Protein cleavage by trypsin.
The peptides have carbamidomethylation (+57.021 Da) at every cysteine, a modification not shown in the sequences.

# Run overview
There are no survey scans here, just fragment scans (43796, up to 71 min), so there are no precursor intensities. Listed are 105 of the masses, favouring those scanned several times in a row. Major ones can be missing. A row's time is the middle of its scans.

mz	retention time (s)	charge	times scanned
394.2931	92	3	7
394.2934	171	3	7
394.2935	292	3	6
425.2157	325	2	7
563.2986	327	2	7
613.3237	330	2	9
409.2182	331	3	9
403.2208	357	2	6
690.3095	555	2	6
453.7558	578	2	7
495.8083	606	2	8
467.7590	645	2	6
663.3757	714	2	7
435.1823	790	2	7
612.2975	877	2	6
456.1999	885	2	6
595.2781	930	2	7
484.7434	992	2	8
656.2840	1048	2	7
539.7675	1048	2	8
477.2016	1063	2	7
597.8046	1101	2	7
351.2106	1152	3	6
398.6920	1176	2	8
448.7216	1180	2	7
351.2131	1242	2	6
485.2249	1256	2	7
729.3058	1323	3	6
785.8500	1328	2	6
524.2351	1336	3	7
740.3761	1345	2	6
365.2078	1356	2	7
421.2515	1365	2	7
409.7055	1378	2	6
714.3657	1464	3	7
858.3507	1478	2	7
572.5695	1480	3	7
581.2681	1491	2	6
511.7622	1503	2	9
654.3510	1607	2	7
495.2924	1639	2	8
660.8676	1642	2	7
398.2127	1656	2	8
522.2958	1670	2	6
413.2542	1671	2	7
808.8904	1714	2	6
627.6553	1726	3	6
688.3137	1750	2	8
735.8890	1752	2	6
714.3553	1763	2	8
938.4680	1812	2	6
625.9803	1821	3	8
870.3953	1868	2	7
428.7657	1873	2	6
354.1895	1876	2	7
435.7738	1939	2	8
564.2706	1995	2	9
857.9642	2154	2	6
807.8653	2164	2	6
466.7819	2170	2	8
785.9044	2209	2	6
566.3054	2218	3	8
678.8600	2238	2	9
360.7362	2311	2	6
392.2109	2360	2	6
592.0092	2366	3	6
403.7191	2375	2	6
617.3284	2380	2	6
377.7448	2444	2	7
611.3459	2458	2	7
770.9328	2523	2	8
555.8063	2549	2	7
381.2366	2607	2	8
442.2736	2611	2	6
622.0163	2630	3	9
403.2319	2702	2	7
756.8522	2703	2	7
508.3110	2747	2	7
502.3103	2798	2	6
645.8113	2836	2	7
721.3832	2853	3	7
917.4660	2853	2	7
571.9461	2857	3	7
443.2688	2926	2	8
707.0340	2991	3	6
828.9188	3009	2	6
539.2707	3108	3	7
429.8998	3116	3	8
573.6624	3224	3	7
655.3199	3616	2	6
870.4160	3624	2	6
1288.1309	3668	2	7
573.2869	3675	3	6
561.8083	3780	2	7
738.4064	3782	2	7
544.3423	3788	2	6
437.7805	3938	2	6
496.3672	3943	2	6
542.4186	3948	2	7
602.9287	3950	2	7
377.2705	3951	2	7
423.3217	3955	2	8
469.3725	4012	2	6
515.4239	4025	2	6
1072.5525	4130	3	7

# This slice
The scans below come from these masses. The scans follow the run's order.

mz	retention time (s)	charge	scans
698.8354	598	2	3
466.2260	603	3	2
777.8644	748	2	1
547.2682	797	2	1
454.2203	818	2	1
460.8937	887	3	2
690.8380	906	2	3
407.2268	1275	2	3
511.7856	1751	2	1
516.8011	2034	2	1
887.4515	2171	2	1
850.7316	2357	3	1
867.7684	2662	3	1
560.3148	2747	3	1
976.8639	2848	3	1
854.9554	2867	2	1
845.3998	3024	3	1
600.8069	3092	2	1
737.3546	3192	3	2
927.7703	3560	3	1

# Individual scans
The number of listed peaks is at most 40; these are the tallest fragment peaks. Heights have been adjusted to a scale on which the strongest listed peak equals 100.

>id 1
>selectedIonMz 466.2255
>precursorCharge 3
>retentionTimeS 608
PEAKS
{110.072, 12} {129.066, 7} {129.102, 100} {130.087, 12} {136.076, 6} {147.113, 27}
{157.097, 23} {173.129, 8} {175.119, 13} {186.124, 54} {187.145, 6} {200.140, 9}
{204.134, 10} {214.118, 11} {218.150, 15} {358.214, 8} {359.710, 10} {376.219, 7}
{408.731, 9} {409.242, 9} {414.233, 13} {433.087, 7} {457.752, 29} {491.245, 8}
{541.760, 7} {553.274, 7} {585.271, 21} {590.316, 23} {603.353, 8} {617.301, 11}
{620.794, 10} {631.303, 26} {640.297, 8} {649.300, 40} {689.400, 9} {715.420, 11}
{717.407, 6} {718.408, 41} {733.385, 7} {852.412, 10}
Call: VGASTETEM(+15.99)KEAK
How sure: near certain, 99%
What each peak is:
129.066: int GA
129.102: a2
130.087: y1-NH3
147.113: y1
157.097: b2
200.140: a3
218.150: y2
541.760: y9 2+
553.274: y10-CH4SO 2+
585.271: y10 2+
617.301: y12-CH4SO 2+
620.794: y11 2+
640.297: y12-H2O 2+
649.300: y12 2+
852.412: y7

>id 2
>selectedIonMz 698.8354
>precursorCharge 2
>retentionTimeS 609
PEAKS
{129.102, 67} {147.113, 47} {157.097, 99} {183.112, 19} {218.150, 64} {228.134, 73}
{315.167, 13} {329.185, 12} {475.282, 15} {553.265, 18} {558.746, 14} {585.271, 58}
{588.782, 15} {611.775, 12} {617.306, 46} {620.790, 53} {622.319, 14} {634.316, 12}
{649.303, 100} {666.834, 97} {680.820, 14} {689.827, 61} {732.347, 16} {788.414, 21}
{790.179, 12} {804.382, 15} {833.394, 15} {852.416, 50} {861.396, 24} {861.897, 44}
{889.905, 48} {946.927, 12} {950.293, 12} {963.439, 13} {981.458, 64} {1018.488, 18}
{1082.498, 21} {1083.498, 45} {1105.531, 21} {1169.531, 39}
Same neutral mass as scan 1, at another charge and at about the same time. Shared peaks include that scan's b2, y1, y2, y7, y10 2+, y11 2+ and y12 2+.
Call: VGASTETEM(+15.99)KEAK
How sure: near certain, 99%
What each peak is:
129.102: a2
147.113: y1
157.097: b2
218.150: y2
228.134: b3
315.167: b4
329.185: y3-H2O
475.282: y4
585.271: y10 2+
617.306: y12-CH4SO 2+
620.790: y11 2+
622.319: y5
649.303: y12 2+
666.834: precursor-CH4SO 2+
689.827: precursor-H2O 2+
788.414: y7-CH4SO
852.416: y7
963.439: y8-H2O
981.458: y8
1082.498: y9
1105.531: y10-CH4SO
1169.531: y10

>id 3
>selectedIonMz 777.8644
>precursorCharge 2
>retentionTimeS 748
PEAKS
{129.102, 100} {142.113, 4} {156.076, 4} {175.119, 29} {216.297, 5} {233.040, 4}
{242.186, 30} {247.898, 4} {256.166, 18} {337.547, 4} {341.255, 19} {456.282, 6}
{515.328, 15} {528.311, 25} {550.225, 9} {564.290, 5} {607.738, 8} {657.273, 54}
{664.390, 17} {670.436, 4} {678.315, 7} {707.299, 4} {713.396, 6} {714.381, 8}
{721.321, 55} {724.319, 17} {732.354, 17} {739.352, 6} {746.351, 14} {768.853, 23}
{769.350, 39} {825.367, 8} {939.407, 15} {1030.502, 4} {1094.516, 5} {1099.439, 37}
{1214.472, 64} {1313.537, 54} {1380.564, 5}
Call: IKVDCNTCTCKR
How sure: near certain, 99%
What each peak is:
175.119: y1
242.186: b2
341.255: b3
456.282: b4
550.225: y8 2+
564.290: y4
607.738: y9 2+
657.273: y10 2+
707.299: y5-NH3
721.321: y11 2+
724.319: y5
768.853: precursor-H2O 2+
769.350: precursor-NH3 2+
825.367: y6
939.407: y7
1099.439: y8
1214.472: y9
1313.537: y10

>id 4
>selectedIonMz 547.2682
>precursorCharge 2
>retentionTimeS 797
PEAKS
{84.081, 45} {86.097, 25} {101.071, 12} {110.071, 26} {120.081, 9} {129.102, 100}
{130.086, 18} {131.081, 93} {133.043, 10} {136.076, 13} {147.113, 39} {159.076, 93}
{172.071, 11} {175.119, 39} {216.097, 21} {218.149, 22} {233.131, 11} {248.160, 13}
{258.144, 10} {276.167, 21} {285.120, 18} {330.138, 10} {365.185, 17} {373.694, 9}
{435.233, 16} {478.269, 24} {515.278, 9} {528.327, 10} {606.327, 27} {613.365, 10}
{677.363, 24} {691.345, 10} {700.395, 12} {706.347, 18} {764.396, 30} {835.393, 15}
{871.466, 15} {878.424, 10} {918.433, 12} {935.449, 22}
Call: SAGNSAQLM(+15.99)AK
How sure: near certain, 99%
What each peak is:
84.081: imm K-NH3
86.097: imm L/I
101.071: imm Q
129.102: y1-H2O
130.086: y1-NH3
131.081: a2
147.113: y1
159.076: b2
172.071: int GN
216.097: b3
218.149: y2
330.138: b4
365.185: y3
373.694: y7-H2O 2+
478.269: y4
606.327: y5
613.365: y6-CH4SO
677.363: y6
700.395: y7-CH4SO
764.396: y7
871.466: y9-CH4SO
918.433: y9-NH3

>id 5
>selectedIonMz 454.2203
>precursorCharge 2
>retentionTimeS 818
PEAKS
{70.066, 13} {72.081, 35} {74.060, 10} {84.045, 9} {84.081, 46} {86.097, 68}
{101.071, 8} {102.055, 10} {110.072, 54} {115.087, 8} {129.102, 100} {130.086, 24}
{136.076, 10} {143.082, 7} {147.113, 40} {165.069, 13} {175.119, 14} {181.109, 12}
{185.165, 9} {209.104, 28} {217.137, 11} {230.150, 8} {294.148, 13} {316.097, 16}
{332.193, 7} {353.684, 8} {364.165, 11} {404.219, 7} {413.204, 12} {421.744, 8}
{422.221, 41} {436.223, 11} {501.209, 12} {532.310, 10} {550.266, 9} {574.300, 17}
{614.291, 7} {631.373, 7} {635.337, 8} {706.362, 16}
Call: HAYEIM(+15.99)K
How sure: near certain, 99%
What each peak is:
84.045: imm E-H2O
84.081: imm K-NH3
86.097: imm L/I
102.055: imm E
110.072: imm H
129.102: y1-H2O
130.086: y1-NH3
136.076: imm Y
147.113: y1
181.109: a2
209.104: b2
230.150: y2-CH4SO
294.148: y2
422.221: precursor-CH4SO 2+
501.209: b4
614.291: b5
635.337: y5-CH4SO

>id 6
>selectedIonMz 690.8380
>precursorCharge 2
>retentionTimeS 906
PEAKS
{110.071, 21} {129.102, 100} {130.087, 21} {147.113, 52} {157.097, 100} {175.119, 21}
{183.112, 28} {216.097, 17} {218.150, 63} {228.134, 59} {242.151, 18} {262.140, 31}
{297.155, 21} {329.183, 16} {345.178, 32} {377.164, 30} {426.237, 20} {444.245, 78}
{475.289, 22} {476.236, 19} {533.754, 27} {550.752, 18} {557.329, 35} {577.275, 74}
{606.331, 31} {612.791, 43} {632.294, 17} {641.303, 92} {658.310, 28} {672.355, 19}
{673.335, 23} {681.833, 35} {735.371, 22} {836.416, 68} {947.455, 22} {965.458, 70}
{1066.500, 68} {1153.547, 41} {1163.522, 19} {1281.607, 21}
Compared with scan 1, the neutral mass is about 15.99 Da lighter. Recurring here: that scan's b2, y1 and y2. Shifted by that mass, divided by the ion's charge: that scan's y7 to 836.416, y9 2+ to 533.754, y10 2+ to 577.275, y11 2+ to 612.791, y12 2+ to 641.303.
Call: VGASTETEMKEAK
How sure: near certain, 99%
What each peak is:
129.102: a2
130.087: y1-NH3
147.113: y1
157.097: b2
216.097: int GAS
218.150: y2
228.134: b3
297.155: b4-H2O
329.183: y3-H2O
475.289: y4
533.754: y9 2+
577.275: y10 2+
606.331: y5
612.791: y11 2+
632.294: y12-H2O 2+
641.303: y12 2+
681.833: precursor-H2O 2+
735.371: y6
836.416: y7
947.455: y8-H2O
965.458: y8
1066.500: y9
1153.547: y10
1163.522: b11
1281.607: y12

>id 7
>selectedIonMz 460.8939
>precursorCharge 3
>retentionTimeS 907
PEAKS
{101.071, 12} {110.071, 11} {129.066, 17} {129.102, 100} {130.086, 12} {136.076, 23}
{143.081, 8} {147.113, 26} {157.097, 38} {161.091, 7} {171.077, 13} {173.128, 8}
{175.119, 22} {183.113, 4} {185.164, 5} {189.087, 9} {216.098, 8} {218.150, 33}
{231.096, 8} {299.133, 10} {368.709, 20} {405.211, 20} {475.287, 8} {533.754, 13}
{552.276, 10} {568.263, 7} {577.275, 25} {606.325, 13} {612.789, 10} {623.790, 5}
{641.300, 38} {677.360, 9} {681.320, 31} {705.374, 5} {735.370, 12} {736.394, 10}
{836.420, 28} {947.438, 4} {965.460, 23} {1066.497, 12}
The same neutral mass as scan 6, at another charge and at about the same time. Recurring here: scan 6's y6, y7, y8, y9, y9 2+, y10 2+, y11 2+ and y12 2+.
Call: VGASTETEMKEAK
How sure: near certain, 99%
What each peak is:
101.071: int GA-CO
129.066: int GA
129.102: a2
130.086: y1-NH3
147.113: y1
157.097: b2
161.091: int ST-CO
171.077: int ST-H2O
189.087: int ST
216.098: int GAS
218.150: y2
231.096: int TE
475.287: y4
533.754: y9 2+
568.263: y10-H2O 2+
577.275: y10 2+
606.325: y5
612.789: y11 2+
641.300: y12 2+
735.370: y6
836.420: y7
947.438: y8-H2O
965.460: y8
1066.497: y9

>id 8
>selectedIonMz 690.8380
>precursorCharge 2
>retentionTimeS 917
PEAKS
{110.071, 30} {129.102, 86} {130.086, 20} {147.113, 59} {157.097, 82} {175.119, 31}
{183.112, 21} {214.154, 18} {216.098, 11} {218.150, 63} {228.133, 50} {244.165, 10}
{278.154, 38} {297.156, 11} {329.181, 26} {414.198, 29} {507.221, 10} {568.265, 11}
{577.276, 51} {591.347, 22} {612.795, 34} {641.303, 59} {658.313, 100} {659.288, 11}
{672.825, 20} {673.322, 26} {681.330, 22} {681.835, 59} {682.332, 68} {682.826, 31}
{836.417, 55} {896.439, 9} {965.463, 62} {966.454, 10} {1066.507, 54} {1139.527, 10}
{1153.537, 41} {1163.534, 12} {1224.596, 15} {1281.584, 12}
The same precursor as scan 6 and at about the same time. Recurring here: scan 6's y7, y8, y9, y10, y10 2+, y11 2+, y12 and y12 2+.
Call: VGASTETEMKEAK
How sure: near certain, 99%
What each peak is:
129.102: a2
130.086: y1-NH3
147.113: y1
157.097: b2
216.098: int GAS
218.150: y2
228.133: b3
297.156: b4-H2O
329.181: y3-H2O
568.265: y10-H2O 2+
577.276: y10 2+
612.795: y11 2+
641.303: y12 2+
681.835: precursor-H2O 2+
682.332: precursor-NH3 2+
836.417: y7
965.463: y8
1066.507: y9
1153.537: y10
1163.534: b11
1224.596: y11
1281.584: y12

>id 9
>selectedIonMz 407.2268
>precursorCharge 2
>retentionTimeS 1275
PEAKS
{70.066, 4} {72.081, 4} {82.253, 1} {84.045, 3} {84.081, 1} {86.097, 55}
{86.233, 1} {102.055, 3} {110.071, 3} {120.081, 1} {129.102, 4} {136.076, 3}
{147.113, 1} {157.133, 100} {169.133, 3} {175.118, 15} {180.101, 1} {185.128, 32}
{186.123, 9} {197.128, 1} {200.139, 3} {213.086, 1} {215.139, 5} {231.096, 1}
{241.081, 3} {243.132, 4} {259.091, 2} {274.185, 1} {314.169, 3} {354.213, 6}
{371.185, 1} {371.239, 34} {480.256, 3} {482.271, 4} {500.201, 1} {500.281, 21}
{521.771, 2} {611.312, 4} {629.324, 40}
Call: ALEEPVR
How sure: likely, 80%
Other candidates: other, long shot, 20%
What each peak is:
70.066: imm P
72.081: imm V
84.045: imm E-H2O
86.097: imm L/I
102.055: imm E
157.133: a2
169.133: int PV-CO
175.118: y1
185.128: b2
197.128: int PV
215.139: int LE-CO
231.096: int EE-CO
241.081: int EE-H2O
243.132: int LE
259.091: int EE
274.185: y2
314.169: b3
354.213: y3-NH3
371.239: y3
482.271: y4-H2O
500.281: y4
611.312: y5-H2O
629.324: y5

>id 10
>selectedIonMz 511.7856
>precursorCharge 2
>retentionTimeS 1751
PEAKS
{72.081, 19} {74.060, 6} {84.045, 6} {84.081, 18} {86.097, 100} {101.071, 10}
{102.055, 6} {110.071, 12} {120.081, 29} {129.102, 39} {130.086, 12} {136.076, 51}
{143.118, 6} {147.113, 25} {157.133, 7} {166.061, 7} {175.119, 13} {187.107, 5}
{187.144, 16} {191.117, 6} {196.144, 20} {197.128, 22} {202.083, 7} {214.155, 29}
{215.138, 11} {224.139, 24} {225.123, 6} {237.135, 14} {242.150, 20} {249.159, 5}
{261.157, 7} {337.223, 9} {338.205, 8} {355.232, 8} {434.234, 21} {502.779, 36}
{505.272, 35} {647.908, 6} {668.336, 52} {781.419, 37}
Call: QLIYATTGR
How sure: near certain, 99%
What each peak is:
74.060: imm T
84.045: imm Q-NH3
86.097: imm L/I
101.071: a1
136.076: imm Y
175.119: y1
214.155: a2
224.139: b2-H2O
225.123: b2-NH3
242.150: b2
337.223: b3-H2O
338.205: b3-NH3
355.232: b3
434.234: y4
502.779: precursor-H2O 2+
505.272: y5
668.336: y6
781.419: y7

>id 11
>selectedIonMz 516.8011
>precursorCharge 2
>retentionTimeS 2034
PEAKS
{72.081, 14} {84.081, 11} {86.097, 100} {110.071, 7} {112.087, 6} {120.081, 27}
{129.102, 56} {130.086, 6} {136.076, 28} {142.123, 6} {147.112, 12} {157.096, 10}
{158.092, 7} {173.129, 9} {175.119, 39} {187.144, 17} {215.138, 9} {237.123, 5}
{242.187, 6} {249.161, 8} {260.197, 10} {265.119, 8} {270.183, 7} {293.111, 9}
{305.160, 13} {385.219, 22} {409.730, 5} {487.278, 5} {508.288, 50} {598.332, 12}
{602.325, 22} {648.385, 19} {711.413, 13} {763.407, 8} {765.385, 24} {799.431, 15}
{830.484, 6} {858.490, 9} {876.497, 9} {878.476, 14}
Call: RIDNVIFR
How sure: near certain, 99%
What each peak is:
72.081: imm V
86.097: imm L/I
112.087: imm R-NH3
120.081: imm F
158.092: y1-NH3
175.119: y1
305.160: y2-NH3
385.219: b3
508.288: precursor-NH3 2+
598.332: b5
648.385: y5
711.413: b6
763.407: y6
830.484: a7
858.490: b7
876.497: y7

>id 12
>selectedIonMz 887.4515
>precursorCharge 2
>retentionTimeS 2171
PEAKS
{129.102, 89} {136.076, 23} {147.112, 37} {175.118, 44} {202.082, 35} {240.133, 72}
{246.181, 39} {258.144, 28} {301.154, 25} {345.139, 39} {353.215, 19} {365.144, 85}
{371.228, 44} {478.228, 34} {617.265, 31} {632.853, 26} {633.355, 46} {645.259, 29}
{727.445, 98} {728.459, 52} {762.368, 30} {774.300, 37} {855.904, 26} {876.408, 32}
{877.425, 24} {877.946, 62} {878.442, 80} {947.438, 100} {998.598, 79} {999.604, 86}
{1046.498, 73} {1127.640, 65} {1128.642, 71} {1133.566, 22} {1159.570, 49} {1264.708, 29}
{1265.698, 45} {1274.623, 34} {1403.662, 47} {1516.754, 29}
Call: EKIEDLVANGTNEDVK
How sure: near certain, 99%
What each peak is:
129.102: y1-H2O
147.112: y1
240.133: b2-H2O
246.181: y2
258.144: b2
345.139: int TNE
353.215: b3-H2O
371.228: b3
762.368: y7
876.408: y8
878.442: precursor-H2O 2+
947.438: y9
1046.498: y10
1274.623: y12
1403.662: y13
1516.754: y14

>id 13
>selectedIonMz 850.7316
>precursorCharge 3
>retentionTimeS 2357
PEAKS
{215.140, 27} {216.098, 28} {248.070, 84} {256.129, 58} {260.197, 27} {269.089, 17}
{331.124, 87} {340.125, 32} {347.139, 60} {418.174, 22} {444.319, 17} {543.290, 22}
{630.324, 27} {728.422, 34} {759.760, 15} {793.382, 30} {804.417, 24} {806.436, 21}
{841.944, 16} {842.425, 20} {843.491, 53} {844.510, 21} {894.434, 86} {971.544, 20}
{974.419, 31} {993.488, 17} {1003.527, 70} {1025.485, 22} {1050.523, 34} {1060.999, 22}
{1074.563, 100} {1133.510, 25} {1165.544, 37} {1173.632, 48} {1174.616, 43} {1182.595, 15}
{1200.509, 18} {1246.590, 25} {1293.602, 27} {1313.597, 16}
Call: TNDVAGDGTTTATVLAQAM(+15.99)VHEGM(+15.99)K
How sure: very likely, 90%
What each peak is:
216.098: b2
331.124: b3
993.488: y20-CH4SO 2+
1025.485: y20 2+
1060.999: y21 2+
1133.510: y10
1182.595: y11-CH4SO
1246.590: y11

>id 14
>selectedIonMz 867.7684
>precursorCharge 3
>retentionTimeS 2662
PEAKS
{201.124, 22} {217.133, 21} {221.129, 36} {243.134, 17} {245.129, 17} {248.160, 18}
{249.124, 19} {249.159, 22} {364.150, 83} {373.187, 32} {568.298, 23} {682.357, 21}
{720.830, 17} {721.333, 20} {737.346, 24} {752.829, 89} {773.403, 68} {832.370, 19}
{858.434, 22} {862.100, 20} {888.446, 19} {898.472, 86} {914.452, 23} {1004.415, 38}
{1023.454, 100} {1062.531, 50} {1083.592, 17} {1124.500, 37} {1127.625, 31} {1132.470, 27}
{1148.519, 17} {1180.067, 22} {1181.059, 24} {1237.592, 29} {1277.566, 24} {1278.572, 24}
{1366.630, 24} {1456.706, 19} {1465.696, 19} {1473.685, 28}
Call: TFDIPKPAHQVELTPEMQEAYR via the M+1 peak
How sure: very likely, 90%
What each peak is:
221.129: a2
249.124: b2
364.150: b3
568.298: b10 2+
682.357: b12 2+
1023.454: y8
1062.531: y18 2+
1124.500: y9
1237.592: y10
1366.630: y11
1465.696: y12

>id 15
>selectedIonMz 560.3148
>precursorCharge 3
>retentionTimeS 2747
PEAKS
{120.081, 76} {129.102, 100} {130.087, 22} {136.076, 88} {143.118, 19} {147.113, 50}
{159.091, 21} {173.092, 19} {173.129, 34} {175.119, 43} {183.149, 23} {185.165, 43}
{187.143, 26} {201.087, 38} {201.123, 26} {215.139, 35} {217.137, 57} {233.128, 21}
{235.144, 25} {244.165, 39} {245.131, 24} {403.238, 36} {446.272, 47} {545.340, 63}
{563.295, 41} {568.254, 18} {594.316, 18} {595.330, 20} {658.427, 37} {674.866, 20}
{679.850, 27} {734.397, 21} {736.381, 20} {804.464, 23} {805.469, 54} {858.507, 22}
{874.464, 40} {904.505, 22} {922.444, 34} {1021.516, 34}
Call: MADLHPSAVVIVATVR
How sure: very likely, 90%
What each peak is:
175.119: y1
446.272: y4
545.340: y5
568.254: b5
658.427: y6
922.444: b9
1021.516: b10

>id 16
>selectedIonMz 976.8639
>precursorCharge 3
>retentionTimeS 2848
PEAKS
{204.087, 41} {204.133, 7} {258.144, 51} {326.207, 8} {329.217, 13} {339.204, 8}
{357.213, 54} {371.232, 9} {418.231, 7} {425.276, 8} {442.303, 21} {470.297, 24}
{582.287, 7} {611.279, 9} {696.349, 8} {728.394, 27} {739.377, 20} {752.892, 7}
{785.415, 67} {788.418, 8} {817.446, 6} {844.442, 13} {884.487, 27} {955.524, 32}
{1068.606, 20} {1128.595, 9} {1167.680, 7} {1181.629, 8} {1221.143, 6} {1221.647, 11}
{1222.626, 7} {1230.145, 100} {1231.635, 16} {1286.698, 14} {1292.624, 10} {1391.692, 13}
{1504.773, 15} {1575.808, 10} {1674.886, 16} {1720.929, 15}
Call: SGIVLPGQAQEKPQQAEVIAVGPGGVVDGK
How sure: very likely, 90%
What each peak is:
204.133: y2
258.144: b3
329.217: a4
339.204: b4-H2O
357.213: b4
418.231: y4
442.303: a5
470.297: b5
611.279: int PGQAQE
728.394: y8
785.415: y9
884.487: y10
955.524: y11
1068.606: y12
1167.680: y13
1181.629: y24 2+
1221.143: y25-H2O 2+
1221.647: y25-NH3 2+
1230.145: y25 2+
1286.698: y26 2+
1720.929: y18

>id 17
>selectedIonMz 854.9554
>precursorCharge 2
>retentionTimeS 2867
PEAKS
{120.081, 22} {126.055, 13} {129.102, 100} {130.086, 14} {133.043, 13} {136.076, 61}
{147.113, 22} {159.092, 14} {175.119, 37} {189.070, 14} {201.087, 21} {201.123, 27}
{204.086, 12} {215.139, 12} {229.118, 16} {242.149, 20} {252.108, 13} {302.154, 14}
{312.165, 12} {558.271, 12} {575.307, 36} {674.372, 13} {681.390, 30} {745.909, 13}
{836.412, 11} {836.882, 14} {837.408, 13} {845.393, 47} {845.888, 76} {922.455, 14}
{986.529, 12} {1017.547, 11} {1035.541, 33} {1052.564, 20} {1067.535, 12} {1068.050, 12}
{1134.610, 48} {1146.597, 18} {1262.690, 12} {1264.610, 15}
Call: GMIQQVQHLVKVEEA
How sure: near certain, 99%
What each peak is:
189.070: b2
201.087: y2-H2O
302.154: b3
558.271: b5
575.307: y5
674.372: y6
681.390: b12 2+
745.909: b13 2+
922.455: b8
1035.541: b9
1052.564: y9
1134.610: b10

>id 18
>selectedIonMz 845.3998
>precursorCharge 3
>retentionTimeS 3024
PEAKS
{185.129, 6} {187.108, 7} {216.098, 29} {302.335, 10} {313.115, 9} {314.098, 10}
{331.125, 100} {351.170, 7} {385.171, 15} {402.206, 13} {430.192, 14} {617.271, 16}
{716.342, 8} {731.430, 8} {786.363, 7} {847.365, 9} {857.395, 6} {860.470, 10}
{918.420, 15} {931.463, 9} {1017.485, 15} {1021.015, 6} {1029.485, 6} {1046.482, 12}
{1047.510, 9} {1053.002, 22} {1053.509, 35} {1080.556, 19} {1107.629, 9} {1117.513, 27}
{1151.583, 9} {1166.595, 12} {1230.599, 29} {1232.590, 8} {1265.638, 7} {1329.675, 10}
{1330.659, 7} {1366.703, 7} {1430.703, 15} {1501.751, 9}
Compared with scan 13, this peptide measures about 16.00 Da lighter. Recurring here: scan 13's b2 and b3. Shifted by that mass, divided by the ion's charge: that scan's y10 to 1117.513, y11 to 1230.599, y20 2+ to 1017.485, y21 2+ to 1053.002.
Call: TNDVAGDGTTTATVLAQAMVHEGM(+15.99)K
How sure: near certain, 99%
What each peak is:
185.129: int LA
216.098: b2
313.115: b3-H2O
314.098: b3-NH3
331.125: b3
351.170: y3
430.192: b4
617.271: y5
716.342: y6
918.420: y8
931.463: y18 2+
1017.485: y20 2+
1046.482: y9
1053.002: y21 2+
1053.509: y10-CH4SO
1117.513: y10
1166.595: y11-CH4SO
1230.599: y11
1329.675: y12
1430.703: y13
1501.751: y14

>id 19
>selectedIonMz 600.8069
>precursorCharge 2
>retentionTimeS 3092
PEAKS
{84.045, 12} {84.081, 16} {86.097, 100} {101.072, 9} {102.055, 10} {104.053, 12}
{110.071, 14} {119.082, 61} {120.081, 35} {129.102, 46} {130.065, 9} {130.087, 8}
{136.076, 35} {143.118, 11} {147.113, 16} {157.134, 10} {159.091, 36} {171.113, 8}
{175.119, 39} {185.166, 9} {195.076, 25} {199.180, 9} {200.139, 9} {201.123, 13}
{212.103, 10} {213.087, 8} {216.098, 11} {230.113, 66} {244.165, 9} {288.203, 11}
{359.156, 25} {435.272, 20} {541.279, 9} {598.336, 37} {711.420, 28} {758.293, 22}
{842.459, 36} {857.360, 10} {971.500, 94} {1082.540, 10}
Call: TQEMLYFIR
How sure: near certain, 99%
What each peak is:
84.045: imm E-H2O
86.097: imm L/I
101.072: imm Q
102.055: imm E
104.053: imm M
120.081: imm F
136.076: imm Y
175.119: y1
212.103: b2-H2O
213.087: b2-NH3
230.113: b2
288.203: y2
359.156: b3
435.272: y3
541.279: y8-H2O 2+
598.336: y4
711.420: y5
842.459: y6
971.500: y7
1082.540: y8-NH3

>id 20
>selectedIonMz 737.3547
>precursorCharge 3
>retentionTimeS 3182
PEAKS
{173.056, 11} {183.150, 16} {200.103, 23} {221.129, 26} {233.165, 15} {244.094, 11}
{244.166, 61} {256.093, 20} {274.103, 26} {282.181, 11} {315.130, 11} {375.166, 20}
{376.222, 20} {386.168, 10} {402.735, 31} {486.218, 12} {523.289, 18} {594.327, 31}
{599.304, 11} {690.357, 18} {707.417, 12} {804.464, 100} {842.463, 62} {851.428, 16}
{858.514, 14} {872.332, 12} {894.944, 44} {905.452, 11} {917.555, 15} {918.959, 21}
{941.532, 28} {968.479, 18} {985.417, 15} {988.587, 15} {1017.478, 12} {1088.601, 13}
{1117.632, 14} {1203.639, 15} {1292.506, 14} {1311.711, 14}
Call: none found
A peptide near this m/z would explain some peaks: AAGADFVGAEDLIPK/2 at m/z 737.39, with b3 200.103, y2 244.166, b5 386.168, y8 842.463, y9 941.532, y10 1088.601

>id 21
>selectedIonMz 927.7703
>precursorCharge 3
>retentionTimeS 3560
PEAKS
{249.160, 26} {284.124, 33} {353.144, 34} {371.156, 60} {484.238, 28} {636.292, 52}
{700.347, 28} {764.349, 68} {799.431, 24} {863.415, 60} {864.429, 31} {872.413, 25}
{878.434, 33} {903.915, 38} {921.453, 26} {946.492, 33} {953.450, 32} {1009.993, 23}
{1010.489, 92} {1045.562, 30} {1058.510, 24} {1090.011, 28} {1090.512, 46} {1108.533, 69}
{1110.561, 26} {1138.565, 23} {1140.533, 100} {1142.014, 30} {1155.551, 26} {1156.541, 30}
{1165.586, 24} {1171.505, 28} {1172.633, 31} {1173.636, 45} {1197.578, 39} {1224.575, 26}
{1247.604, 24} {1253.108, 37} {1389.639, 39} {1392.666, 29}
Call: no reliable match

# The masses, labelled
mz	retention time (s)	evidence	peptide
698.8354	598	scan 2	VGASTETEM(+15.99)KEAK
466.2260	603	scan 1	VGASTETEM(+15.99)KEAK
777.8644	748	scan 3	IKVDCNTCTCKR
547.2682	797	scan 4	SAGNSAQLM(+15.99)AK
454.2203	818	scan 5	HAYEIM(+15.99)K
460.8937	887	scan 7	VGASTETEMKEAK
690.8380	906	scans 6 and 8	VGASTETEMKEAK
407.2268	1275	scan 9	ALEEPVR (uncertain)
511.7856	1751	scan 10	QLIYATTGR
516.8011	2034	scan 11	RIDNVIFR
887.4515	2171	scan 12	EKIEDLVANGTNEDVK
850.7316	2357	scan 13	TNDVAGDGTTTATVLAQAM(+15.99)VHEGM(+15.99)K
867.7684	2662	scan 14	TFDIPKPAHQVELTPEMQEAYR via the M+1 peak
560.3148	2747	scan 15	MADLHPSAVVIVATVR
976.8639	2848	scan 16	SGIVLPGQAQEKPQQAEVIAVGPGGVVDGK
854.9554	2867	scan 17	GMIQQVQHLVKVEEA
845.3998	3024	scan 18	TNDVAGDGTTTATVLAQAMVHEGM(+15.99)K
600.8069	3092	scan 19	TQEMLYFIR
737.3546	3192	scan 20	unknown
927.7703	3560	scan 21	unknown